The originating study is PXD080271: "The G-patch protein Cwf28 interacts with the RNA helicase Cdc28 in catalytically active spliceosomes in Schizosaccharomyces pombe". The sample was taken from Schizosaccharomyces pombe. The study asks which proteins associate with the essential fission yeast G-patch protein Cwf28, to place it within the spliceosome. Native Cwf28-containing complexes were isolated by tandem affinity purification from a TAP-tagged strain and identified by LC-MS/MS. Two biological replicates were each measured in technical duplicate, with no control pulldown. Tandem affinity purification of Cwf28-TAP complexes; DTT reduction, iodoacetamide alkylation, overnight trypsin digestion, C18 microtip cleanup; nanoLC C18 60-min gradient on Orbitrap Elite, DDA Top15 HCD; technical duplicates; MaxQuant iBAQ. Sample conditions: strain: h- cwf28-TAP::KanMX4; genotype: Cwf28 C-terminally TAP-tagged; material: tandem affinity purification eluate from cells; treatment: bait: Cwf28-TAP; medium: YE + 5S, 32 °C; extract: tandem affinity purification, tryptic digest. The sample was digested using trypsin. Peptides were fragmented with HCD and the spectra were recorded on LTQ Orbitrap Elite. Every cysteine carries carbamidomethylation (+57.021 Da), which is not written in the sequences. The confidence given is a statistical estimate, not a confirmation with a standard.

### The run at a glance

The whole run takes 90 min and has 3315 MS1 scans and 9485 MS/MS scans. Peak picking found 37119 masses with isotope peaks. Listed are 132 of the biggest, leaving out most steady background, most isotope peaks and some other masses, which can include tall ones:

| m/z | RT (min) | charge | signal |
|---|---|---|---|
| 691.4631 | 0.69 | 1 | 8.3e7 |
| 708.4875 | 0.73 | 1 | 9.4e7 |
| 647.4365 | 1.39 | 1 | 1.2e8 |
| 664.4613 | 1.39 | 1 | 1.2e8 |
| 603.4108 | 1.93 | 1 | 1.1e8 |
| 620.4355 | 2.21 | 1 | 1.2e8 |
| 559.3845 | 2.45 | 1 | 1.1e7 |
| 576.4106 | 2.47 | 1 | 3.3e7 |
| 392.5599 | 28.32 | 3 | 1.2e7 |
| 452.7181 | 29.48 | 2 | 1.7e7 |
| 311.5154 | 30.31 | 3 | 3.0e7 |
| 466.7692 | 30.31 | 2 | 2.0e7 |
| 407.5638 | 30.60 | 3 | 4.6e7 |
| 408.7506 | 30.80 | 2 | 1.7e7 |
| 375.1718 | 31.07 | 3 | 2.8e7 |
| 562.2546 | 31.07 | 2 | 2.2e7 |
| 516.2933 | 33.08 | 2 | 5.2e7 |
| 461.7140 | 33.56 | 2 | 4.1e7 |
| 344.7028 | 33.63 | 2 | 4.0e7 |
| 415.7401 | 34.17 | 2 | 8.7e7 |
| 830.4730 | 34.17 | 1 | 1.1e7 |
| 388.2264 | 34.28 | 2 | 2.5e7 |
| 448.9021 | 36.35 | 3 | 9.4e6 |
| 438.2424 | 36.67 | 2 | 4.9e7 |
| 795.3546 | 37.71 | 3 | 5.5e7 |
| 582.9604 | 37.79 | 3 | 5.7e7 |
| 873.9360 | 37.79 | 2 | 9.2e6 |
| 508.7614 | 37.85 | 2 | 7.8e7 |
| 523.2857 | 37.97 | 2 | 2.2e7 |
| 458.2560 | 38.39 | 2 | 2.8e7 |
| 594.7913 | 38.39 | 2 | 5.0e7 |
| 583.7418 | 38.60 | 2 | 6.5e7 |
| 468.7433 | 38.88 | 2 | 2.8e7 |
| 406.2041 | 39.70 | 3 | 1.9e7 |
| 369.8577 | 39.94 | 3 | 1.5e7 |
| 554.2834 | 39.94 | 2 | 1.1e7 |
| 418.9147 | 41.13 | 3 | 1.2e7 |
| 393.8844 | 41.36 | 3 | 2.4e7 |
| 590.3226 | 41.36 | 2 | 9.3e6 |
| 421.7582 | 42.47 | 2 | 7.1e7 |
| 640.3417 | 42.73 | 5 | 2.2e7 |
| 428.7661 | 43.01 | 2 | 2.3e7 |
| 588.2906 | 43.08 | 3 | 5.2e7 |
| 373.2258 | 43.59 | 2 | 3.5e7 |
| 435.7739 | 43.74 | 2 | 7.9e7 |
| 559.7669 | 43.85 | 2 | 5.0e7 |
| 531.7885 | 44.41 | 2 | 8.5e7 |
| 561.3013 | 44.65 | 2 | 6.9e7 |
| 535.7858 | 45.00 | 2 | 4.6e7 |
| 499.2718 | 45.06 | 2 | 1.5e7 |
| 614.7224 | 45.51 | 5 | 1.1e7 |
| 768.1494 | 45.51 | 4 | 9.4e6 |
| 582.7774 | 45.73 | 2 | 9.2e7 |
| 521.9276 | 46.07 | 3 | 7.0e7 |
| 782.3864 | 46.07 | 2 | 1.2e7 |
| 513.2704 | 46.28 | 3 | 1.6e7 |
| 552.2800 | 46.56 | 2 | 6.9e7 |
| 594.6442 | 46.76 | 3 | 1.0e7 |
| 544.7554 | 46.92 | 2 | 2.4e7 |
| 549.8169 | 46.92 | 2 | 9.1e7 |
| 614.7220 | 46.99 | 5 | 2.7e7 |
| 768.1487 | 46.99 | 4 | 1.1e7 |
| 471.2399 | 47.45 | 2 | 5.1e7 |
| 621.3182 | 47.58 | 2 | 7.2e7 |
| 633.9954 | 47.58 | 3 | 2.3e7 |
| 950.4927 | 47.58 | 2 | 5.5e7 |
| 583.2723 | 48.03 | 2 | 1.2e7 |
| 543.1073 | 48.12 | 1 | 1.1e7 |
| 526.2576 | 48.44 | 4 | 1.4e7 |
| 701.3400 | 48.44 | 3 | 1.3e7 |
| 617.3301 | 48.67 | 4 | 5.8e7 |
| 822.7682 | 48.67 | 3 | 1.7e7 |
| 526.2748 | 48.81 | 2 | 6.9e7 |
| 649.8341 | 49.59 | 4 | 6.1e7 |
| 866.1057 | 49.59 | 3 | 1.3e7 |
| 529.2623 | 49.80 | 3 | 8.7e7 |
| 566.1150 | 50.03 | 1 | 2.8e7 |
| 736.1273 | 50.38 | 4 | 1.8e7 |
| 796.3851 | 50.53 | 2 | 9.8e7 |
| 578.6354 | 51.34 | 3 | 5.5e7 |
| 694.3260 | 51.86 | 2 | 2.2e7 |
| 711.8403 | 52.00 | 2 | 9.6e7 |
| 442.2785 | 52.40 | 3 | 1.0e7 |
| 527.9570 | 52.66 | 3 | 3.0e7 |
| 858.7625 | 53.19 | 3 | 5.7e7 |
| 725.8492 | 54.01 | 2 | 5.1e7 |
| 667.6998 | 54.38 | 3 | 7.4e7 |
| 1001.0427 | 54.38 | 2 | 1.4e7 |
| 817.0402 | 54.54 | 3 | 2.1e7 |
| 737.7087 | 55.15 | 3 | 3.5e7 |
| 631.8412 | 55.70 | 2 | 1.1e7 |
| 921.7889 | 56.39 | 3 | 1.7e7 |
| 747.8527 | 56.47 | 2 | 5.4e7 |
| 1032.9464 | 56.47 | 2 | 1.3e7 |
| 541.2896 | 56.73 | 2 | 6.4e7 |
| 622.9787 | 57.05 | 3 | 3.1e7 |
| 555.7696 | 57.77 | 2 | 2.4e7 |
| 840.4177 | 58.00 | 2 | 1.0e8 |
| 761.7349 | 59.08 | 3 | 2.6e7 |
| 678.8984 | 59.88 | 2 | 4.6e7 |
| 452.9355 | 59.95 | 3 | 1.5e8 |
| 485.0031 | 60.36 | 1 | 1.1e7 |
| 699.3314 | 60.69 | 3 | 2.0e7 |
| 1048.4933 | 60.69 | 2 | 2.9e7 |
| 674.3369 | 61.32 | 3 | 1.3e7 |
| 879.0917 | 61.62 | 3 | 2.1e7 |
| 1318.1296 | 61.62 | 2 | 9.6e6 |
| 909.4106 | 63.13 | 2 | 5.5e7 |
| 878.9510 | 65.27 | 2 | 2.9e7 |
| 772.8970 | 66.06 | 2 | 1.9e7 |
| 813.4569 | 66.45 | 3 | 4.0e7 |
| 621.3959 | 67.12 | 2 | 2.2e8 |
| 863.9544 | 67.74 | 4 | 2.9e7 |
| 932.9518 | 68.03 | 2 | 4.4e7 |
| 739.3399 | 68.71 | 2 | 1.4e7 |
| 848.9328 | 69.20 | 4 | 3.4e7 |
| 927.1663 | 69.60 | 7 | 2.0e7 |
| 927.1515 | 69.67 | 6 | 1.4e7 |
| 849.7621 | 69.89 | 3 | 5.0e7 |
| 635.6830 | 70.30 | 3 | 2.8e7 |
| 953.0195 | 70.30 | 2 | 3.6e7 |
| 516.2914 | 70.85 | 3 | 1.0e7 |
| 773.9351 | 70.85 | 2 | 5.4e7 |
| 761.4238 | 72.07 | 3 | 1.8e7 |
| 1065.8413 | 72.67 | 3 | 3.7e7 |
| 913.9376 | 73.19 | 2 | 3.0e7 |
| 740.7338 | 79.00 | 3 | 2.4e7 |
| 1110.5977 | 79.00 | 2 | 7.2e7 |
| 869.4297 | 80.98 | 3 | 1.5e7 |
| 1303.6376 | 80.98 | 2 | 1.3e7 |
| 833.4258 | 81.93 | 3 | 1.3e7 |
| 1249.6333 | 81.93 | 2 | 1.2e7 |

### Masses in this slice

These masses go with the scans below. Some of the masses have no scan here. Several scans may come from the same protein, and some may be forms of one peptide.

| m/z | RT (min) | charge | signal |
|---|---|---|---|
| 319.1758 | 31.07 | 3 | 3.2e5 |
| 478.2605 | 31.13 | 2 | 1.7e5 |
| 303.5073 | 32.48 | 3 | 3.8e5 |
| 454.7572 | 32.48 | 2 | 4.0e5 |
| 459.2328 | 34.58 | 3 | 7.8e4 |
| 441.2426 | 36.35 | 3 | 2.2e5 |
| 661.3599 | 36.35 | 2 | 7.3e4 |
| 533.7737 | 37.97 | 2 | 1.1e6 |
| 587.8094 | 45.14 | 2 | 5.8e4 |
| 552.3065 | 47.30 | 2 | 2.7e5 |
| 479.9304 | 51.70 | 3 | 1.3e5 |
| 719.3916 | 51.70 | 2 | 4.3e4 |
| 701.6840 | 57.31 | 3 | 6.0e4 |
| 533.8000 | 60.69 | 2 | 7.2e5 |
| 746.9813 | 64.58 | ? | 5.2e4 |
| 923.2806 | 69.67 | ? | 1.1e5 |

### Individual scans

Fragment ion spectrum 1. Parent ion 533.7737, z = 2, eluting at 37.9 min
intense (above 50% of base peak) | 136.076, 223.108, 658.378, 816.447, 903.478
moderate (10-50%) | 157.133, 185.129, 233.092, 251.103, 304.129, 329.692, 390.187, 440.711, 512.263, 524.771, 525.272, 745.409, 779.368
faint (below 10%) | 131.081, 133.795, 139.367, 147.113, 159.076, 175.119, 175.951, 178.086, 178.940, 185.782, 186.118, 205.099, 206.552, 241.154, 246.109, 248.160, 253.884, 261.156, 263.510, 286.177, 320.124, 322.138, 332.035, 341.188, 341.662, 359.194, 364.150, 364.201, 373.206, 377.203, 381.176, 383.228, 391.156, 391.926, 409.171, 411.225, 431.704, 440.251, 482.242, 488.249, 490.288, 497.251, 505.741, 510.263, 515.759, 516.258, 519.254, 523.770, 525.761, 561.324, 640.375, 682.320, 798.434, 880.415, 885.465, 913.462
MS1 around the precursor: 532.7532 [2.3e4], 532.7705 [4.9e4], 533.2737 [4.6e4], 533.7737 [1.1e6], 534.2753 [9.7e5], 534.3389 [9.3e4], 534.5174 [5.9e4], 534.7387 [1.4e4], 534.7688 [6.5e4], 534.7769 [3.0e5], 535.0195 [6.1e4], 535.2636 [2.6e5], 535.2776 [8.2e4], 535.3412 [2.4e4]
Assignments:
y1 +K 147.113
y2 +T 248.160
y3 +E 377.203
y4 +L 490.288
y5 +A 561.324
y6 +P 658.378
y6++ 329.692
y7 +S 745.409
y7++ 373.206
y8 +A 816.447
y9 +S 903.478
b2 +YS 251.103
b3 +A 322.138
b4 +S 409.171
y3-H2O 359.194
y7-H2O++ 364.201
y8-H2O 798.434
y9-H2O 885.465
b2-H2O 233.092
b3-H2O 304.129
a2 223.108
a4 381.176
p-H2O++ 524.771
int(SA-CO) 131.081
int(SA) 159.076
int(SAS) 246.109
int(PALE) 411.225
immonium Y 136.076
p-H2O++ iso1 525.272
Peptide: YSASPALETK
P(correct): 99%
Source protein: Large ribosomal subunit protein uL22A (rpl1701, O14339)
Probably co-isolated: ALTPYEQSR (2+), giving y1 175.119, b2 185.129, b3 286.177, b4 383.228, y4 519.254, y5 682.320, y6 779.368, y7 880.415

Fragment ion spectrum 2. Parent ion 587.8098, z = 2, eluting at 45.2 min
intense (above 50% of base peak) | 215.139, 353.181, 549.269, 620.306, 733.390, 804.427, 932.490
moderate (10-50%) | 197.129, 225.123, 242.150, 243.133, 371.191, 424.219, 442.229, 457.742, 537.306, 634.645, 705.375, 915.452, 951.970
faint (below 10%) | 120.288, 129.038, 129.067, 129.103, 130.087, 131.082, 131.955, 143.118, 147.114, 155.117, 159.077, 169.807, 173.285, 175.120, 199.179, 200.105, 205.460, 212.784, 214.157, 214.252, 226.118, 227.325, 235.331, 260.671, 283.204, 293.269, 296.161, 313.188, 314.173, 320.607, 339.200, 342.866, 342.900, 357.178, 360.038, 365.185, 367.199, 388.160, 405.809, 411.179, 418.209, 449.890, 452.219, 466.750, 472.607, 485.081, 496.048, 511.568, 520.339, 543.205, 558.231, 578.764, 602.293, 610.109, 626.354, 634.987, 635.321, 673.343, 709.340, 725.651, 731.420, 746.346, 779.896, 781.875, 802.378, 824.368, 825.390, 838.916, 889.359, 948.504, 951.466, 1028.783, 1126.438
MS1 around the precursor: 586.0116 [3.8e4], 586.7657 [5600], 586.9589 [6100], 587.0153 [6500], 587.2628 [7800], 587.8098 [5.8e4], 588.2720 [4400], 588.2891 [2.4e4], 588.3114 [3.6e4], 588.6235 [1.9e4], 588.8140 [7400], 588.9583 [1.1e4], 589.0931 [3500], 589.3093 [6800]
Assignments:
y1 +K 147.114
y3 +SM 365.185
y4 +S 452.219
y5 +P 549.269
y6 +A 620.306
y7 +L 733.390
y7++ 367.199
y8 +A 804.427
y9 +Q 932.490
y9++ 466.750
b2 +EI 243.133
b3 +Q 371.191
b4 +A 442.229
b6 +LA 626.354
y1-H2O 129.103
y1-NH3 130.087
y6-H2O 602.293
y9-NH3 915.452
y9-H2O++ 457.742
b2-H2O 225.123
b3-H2O 353.181
b4-H2O 424.219
b5-H2O 537.306
a2 215.139
int(QA) 200.105
int(IQ-CO) 214.157
int(IQ) 242.150
int(IQA) 313.188
Peptide: EIQALAPSSMK
P(correct): 99%
Source protein: Actin (act1, P10989)

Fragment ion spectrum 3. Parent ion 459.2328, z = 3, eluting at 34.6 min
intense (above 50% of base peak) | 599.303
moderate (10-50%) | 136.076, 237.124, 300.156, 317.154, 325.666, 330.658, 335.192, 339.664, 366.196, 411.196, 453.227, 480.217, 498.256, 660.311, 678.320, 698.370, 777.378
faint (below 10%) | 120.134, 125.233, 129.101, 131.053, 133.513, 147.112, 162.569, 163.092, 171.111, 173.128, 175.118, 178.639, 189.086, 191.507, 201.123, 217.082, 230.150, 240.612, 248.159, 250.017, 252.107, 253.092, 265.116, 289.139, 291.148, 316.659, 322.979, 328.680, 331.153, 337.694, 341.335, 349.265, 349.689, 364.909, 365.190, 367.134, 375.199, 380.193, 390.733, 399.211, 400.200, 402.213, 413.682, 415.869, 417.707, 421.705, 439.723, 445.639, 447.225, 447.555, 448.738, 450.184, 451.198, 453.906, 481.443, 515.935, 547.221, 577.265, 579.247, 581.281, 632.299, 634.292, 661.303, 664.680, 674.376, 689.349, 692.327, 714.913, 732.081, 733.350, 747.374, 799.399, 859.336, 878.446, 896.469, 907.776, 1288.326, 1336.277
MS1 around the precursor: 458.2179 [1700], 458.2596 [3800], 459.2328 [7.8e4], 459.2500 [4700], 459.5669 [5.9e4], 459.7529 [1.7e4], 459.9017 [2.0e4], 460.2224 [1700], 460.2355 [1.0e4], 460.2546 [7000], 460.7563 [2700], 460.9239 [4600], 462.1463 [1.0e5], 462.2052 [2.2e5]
Assignments:
y1 +K 147.112
y2 +T 248.159
y3 +S 335.192
y4 +Y 498.256
y5 +T 599.303
y5++ 300.156
y6 +V 698.370
y6++ 349.689
y8 +PT 896.469
y8++ 448.738
b3 +LNH 365.190
b4 +D 480.217
b4++ 240.612
b5 +P 577.265
b5++ 289.139
b6 +T 678.320
b6++ 339.664
b7 +V 777.378
b8 +T 878.446
b8++ 439.723
y1-H2O 129.101
y2-H2O 230.150
y5-H2O++ 291.148
b6-H2O 660.311
b6-NH3 661.303
b6-H2O++ 330.658
b6-NH3++ 331.153
b7-H2O++ 380.193
p-H2O+++ 453.227
int(TV-CO) 173.128
int(ST) 189.086
int(TV) 201.123
int(TY-CO) 237.124
int(NH) 252.107
int(HD) 253.092
int(TY) 265.116
int(NHD) 367.134
immonium Y 136.076
Peptide: LNHDPTVTYSTK
P(correct): 99%
Source protein: Casein kinase II subunit beta-2 (ckb2, O94281)

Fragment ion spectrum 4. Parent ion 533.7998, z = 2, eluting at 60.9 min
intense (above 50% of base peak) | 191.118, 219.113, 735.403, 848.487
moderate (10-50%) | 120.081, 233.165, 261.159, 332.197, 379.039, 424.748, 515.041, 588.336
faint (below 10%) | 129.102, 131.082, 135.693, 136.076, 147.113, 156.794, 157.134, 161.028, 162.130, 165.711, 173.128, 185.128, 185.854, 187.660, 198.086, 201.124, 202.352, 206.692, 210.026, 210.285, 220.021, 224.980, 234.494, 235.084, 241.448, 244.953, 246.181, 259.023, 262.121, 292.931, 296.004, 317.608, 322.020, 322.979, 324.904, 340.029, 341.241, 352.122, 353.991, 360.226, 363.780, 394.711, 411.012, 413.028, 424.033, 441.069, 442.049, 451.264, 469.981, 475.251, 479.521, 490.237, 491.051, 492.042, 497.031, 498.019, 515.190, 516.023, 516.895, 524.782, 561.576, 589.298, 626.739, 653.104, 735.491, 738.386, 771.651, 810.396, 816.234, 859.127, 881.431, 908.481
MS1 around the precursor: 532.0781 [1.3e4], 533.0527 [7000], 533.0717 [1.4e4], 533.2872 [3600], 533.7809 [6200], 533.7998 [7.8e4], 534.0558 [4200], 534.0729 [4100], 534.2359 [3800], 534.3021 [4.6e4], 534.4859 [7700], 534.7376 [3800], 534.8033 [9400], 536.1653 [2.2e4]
Assignments:
y1 +K 147.113
y2 +V 246.181
y3 +N 360.226
y4 +D 475.251
y5 +L 588.336
y6 +F 735.403
y7 +I 848.487
y7++ 424.748
b2 +AF 219.113
b3 +I 332.197
y1-H2O 129.102
a2 191.118
int(FI-CO) 233.165
int(FI) 261.159
immonium F 120.081
Peptide: AFIFLDNVK
P(correct): 99%
Source protein: Large ribosomal subunit protein uL22A (rpl1701, O14339) (or a close relative)

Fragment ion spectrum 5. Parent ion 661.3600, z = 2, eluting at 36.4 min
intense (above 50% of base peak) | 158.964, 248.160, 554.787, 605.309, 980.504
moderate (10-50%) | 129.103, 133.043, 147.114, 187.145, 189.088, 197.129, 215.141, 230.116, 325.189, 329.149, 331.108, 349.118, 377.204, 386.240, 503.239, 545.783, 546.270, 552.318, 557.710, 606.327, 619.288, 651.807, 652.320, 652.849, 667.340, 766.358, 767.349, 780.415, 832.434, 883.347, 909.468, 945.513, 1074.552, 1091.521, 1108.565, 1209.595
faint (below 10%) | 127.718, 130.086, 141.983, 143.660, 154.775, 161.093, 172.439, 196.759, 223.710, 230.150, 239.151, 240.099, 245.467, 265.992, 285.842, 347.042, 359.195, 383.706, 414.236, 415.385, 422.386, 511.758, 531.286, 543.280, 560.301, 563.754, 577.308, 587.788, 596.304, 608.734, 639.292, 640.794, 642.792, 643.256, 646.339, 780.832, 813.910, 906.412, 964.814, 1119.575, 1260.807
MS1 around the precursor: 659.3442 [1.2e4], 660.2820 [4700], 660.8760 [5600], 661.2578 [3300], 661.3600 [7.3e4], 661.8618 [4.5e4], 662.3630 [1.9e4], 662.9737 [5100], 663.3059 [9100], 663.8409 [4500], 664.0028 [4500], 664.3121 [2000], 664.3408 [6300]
Against scan 1, the neutral mass is about 255.17 Da heavier. Recurring here: that scan's y1, y2 and y3. Moved by the same mass: scan 1's b3 to 577.308 (b5 here).
Assignments:
y1 +K 147.114
y2 +T 248.160
y3 +E 377.204
b5 577.308
b8 +SPA 832.434
b9 +L 945.513
b10 +E 1074.552
y1-H2O 129.103
y1-NH3 130.086
y2-H2O 230.150
y3-H2O 359.195
b2-NH3 239.151
b6-H2O 646.339
p-NH3++ 652.849
Peptide: VRYSASPALETK
P(correct): 90%
Source protein: Large ribosomal subunit protein uL22A (rpl1701, O14339)

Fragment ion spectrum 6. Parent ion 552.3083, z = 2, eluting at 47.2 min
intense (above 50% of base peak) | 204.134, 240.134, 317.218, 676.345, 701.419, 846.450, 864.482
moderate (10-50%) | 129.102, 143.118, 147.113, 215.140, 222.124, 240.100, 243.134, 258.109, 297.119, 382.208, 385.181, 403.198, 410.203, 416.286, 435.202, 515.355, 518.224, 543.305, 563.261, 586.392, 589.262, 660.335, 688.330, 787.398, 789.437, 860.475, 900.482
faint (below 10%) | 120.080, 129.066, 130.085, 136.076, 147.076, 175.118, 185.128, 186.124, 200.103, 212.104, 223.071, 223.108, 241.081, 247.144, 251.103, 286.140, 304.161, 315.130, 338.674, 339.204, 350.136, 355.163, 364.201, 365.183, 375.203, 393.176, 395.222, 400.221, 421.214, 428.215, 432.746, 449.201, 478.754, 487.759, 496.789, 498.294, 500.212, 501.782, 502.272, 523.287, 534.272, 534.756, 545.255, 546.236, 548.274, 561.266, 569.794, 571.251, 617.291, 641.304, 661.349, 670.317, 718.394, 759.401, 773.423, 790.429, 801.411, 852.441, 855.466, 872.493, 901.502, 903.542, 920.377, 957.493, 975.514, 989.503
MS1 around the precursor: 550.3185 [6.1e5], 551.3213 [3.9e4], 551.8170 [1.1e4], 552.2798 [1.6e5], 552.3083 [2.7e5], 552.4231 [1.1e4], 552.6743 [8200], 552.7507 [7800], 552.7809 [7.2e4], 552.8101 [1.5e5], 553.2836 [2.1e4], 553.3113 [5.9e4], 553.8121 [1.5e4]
Assignments:
y1 +K 147.113
y2 +G 204.134
y3 +L 317.218
y4 +V 416.286
y5 +V 515.355
y6 +A 586.392
y7 +D 701.419
y8 +Y 864.482
y8++ 432.746
y9++ +K 496.789
b2 +(pyro)-QK 240.134
b3 +Y 403.198
b4 +D 518.224
b5 +A 589.262
b6 +V 688.330
b7 +V 787.398
b8 +L 900.482
y1-H2O 129.102
y1-NH3 130.085
y2-H2O 186.124
b2-H2O 222.124
b2-NH3 223.108
b4-H2O 500.212
b5-H2O 571.251
b6-H2O 670.317
a3 375.203
a5 561.266
a6 660.335
a7 759.401
a8 872.493
p-H2O++ 543.305
int(DAV) 286.140
int(YDA) 350.136
int(YDAV) 449.201
immonium Y 136.076
Peptide: (pyro)-QKYDAVVLGK
P(correct): 99%
Source protein: Large ribosomal subunit protein uL5A (rpl1101, P0CT77)
Probably co-isolated: EQGILQMER (2+), giving y1 175.118, b2 258.109, y2 304.161, b3 315.130, b4 428.215, y3 435.202, y4 563.261, y5 676.345, y7 846.450

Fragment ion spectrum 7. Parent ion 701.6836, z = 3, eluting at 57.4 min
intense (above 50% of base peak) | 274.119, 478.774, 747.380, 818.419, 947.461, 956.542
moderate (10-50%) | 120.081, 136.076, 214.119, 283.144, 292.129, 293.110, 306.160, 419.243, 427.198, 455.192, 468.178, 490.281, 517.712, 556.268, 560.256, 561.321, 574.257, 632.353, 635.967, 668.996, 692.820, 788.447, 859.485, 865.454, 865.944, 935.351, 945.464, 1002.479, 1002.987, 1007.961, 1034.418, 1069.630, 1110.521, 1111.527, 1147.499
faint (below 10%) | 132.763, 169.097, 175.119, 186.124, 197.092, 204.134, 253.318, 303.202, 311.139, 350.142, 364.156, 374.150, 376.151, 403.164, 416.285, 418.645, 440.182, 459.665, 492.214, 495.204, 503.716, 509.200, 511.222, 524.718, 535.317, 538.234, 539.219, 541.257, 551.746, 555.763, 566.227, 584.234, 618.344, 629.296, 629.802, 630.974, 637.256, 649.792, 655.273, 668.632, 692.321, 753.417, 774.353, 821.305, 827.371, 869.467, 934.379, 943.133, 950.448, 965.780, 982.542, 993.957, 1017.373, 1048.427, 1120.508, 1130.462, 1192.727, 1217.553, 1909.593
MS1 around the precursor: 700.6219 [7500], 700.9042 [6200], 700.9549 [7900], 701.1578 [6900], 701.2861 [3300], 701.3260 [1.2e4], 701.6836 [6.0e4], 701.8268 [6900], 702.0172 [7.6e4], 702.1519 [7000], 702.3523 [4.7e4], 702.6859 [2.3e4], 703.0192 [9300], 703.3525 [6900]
Assignments:
y2 +GK 204.134
y3 +V 303.202
y4 +I 416.285
y6 +SD 618.344
y8 +GL 788.447
y9 +A 859.485
y10 +P 956.542
y10++ 478.774
y11 +L 1069.630
y11++ 535.317
y16++ 865.454
y17++ +C 945.464
y18++ +N 1002.479
b2 +VN 214.119
b3 +C 374.150
b7 935.351
b7++ 468.178
b8 +V 1034.418
b8++ 517.712
b9 +L 1147.499
b9++ 574.257
b17++ 950.448
b2-NH3 197.092
b7-NH3++ 459.665
b8-NH3++ 509.200
b9-NH3 1130.462
b11-NH3++ 649.792
a2 186.124
int(PAGLSD) 541.257
immonium Y 136.076
y18++ iso1 1002.987
Peptide: VNCCYTHVLPAGLSDIVGK
P(correct): 99%
Source protein: Casein kinase II subunit beta-2 (ckb2, O94281)

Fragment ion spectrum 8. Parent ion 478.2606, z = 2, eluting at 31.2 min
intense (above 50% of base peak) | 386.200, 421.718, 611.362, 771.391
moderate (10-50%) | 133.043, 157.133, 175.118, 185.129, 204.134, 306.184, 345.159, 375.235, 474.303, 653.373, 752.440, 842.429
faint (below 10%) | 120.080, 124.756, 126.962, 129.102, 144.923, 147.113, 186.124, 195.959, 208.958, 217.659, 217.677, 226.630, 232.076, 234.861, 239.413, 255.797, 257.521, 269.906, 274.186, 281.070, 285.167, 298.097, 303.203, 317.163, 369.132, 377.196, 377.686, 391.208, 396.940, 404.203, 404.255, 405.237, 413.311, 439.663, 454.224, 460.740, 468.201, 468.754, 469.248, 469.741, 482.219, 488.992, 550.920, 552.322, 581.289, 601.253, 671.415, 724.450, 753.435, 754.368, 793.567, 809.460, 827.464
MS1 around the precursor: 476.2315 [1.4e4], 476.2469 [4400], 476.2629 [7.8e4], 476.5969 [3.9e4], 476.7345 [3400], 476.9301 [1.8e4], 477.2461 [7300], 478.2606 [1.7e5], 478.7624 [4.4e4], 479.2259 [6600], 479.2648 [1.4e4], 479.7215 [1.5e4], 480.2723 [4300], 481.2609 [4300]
Assignments:
y1 +R 175.118
y2 +V 274.186
y3 +T 375.235
y4 +V 474.303
y5 +H 611.362
y5++ 306.184
y6 +C 771.391
y6++ 386.200
y7 +A 842.429
y7++ 421.718
b2 +IA 185.129
b3 +C 345.159
b4 +H 482.219
b5 +V 581.289
b7++ +TV 391.208
y6-NH3 754.368
y6-H2O++ 377.196
y6-NH3++ 377.686
a2 157.133
a3 317.163
a4 454.224
p-NH3++ 469.741
int(AC) 232.076
int(CH) 298.097
int(ACH) 369.132
int(ACHV) 468.201
immonium C(cam) 133.043
Peptide: IACHVTVR
P(correct): 99%
Source protein: Large ribosomal subunit protein uL5A (rpl1101, P0CT77)
Probably co-isolated: RQPGITVGK (2+), giving y1 147.113, y2 204.134, b2 285.167, y3 303.203, b5 552.322, b6 653.373, b7 752.440, b8 809.460

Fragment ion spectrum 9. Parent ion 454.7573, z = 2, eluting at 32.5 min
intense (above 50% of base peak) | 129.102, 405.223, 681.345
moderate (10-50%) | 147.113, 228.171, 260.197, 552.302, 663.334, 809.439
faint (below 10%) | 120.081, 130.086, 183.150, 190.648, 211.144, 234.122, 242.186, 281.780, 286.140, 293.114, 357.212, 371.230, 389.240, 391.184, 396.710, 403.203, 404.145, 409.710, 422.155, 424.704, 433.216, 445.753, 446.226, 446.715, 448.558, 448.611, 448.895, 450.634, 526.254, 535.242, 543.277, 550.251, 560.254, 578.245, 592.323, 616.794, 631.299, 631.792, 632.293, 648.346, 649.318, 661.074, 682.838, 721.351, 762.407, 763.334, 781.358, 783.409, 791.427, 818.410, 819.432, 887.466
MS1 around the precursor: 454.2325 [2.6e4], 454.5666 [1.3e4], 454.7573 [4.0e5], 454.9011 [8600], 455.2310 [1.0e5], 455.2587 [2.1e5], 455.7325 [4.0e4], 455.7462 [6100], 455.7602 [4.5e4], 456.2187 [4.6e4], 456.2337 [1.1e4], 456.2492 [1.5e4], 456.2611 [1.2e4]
Assignments:
y1 +K 147.113
y2 +L 260.197
y3 +E 389.240
y4 +Y 552.302
y5 +E 681.345
y6 +K 809.439
y6++ 405.223
b2 +VK 228.171
b3 +E 357.212
b5 +YE 649.318
b6 +L 762.407
y1-H2O 129.102
y1-NH3 130.086
y2-H2O 242.186
y3-H2O 371.230
y5-H2O 663.334
y6-H2O 791.427
y6-NH3++ 396.710
b2-NH3 211.144
b5-NH3 632.293
p-H2O++ 445.753
int(EY) 293.114
int(EYE-H2O) 404.145
int(EYE) 422.155
int(EYEL) 535.242
int(KEYE) 550.251
Peptide: VKEYELK
P(correct): 99%
Source protein: Large ribosomal subunit protein uL5A (rpl1101, P0CT77)

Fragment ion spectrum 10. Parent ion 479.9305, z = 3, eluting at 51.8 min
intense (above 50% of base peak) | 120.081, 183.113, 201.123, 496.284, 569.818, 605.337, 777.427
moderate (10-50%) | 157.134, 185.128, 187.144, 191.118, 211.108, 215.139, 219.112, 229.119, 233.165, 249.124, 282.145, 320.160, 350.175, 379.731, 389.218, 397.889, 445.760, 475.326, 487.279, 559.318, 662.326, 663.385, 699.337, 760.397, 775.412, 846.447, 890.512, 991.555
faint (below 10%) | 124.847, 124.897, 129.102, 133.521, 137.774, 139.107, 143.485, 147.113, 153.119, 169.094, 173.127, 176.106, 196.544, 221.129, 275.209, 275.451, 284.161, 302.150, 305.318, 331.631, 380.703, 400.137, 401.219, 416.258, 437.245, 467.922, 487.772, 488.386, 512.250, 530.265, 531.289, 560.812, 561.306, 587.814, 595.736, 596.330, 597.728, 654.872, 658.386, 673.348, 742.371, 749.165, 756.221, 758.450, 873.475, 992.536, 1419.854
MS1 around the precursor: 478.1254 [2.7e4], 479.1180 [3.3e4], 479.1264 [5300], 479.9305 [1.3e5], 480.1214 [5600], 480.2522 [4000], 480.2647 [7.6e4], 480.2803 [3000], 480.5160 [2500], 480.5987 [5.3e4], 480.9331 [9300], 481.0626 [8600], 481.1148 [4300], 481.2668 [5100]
Assignments:
y1 +K 147.113
y2 +K 275.209
y4 +SL 475.326
y6 +GM 663.385
y7 +N 777.427
y7++ 389.218
y8 +I 890.512
y8++ 445.760
y9 +T 991.555
y9++ 496.284
y10++ +F 569.818
y11++ +A 605.337
y12++ +V 654.872
b2 +EV 229.119
y1-H2O 129.102
y7-NH3 760.397
y7-NH3++ 380.703
y8-NH3++ 437.245
y9-H2O++ 487.279
y9-NH3++ 487.772
y10-H2O++ 560.812
y10-NH3++ 561.306
y11-H2O++ 596.330
b2-H2O 211.108
b3-H2O 282.145
b5-H2O 530.265
a2 201.123
int(TI-CO) 187.144
int(AF-CO) 191.118
int(TI) 215.139
int(AF) 219.112
int(FT-CO) 221.129
int(FT) 249.124
int(AFT-H2O) 302.150
int(AFT) 320.160
immonium F 120.081
Peptide: EVAFTINGMSLKK
P(correct): 99%
Source protein: Large ribosomal subunit protein uL22A (rpl1701, O14339)

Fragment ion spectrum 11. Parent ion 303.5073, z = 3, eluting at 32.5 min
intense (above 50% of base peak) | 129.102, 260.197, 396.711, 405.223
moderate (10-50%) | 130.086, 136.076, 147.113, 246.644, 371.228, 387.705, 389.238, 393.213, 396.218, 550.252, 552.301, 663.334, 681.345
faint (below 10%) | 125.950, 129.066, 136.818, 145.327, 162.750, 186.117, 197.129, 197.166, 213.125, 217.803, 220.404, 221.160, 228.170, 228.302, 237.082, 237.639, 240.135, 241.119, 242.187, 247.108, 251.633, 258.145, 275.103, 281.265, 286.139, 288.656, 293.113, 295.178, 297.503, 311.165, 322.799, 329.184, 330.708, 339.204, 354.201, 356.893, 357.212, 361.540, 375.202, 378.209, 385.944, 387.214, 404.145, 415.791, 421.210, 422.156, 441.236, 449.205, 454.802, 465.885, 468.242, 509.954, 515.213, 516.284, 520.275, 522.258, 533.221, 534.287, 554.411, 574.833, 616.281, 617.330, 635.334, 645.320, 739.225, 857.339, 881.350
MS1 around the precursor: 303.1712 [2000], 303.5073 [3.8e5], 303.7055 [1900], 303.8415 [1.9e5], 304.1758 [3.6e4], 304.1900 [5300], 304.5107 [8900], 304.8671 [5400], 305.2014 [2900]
Same neutral mass as scan 9, at another charge and at about the same time. The peaks in common include that scan's b2, b3, y1, y2, y3, y4, y5 and y6++.
Assignments:
y1 +K 147.113
y2 +L 260.197
y3 +E 389.238
y4 +Y 552.301
y5 +E 681.345
y6++ +K 405.223
b2 +VK 228.170
b3 +E 357.212
b4 +Y 520.275
y1-H2O 129.102
y1-NH3 130.086
y2-H2O 242.187
y3-H2O 371.228
y3-H2O++ 186.117
y4-H2O 534.287
y5-H2O 663.334
y6-H2O++ 396.218
y6-NH3++ 396.711
b3-H2O 339.204
b4-H2O++ 251.633
p-H2O+++ 297.503
int(KE-H2O) 240.135
int(KE) 258.145
int(EY-H2O) 275.103
int(EY) 293.113
int(EYE-H2O) 404.145
int(KEY) 421.210
int(EYE) 422.156
int(KEYE) 550.252
immonium Y 136.076
Peptide: VKEYELK
P(correct): 99%
Source protein: Large ribosomal subunit protein uL5A (rpl1101, P0CT77)

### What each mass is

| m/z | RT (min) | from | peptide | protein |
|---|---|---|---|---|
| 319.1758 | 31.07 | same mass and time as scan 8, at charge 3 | IACHVTVR | rpl1101 |
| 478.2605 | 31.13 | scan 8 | IACHVTVR | rpl1101 |
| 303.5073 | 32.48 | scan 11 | VKEYELK | rpl1101 |
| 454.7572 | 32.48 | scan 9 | VKEYELK | rpl1101 |
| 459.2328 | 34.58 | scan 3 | LNHDPTVTYSTK | ckb2 |
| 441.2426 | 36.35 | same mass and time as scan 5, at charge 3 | VRYSASPALETK | rpl1701 |
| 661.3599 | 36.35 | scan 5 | VRYSASPALETK | rpl1701 |
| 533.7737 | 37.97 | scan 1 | YSASPALETK | rpl1701 |
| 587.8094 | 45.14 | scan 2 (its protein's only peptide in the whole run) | EIQALAPSSMK | act1 (rests on one peptide) |
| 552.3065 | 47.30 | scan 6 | (pyro)-QKYDAVVLGK | rpl1101 |
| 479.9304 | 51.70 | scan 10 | EVAFTINGMSLKK | rpl1701 |
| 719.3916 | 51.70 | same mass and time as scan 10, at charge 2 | EVAFTINGMSLKK | rpl1701 |
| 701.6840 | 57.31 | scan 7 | VNCCYTHVLPAGLSDIVGK | ckb2 |
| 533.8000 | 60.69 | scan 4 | AFIFLDNVK | rpl1701 (or a close relative) |
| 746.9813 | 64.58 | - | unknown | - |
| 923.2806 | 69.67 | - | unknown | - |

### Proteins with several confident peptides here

- Scans 1, 4, 5 and 10: 4 peptides of Large ribosomal subunit protein uL22A (rpl1701, O14339). These scans cover residues 2-13 and 31-52 of its 187 residues. 1 of the peptides could also come from a close relative.
- Scans 3 and 7: 2 peptides of Casein kinase II subunit beta-2 (ckb2, O94281). These scans cover residues 9-20 and 142-160 of its 254 residues.
- Scans 6, 8, 9 and 11: 3 peptides of Large ribosomal subunit protein uL5A (rpl1101, P0CT77). These scans cover residues 65-72, 86-92 and 165-174 of its 174 residues.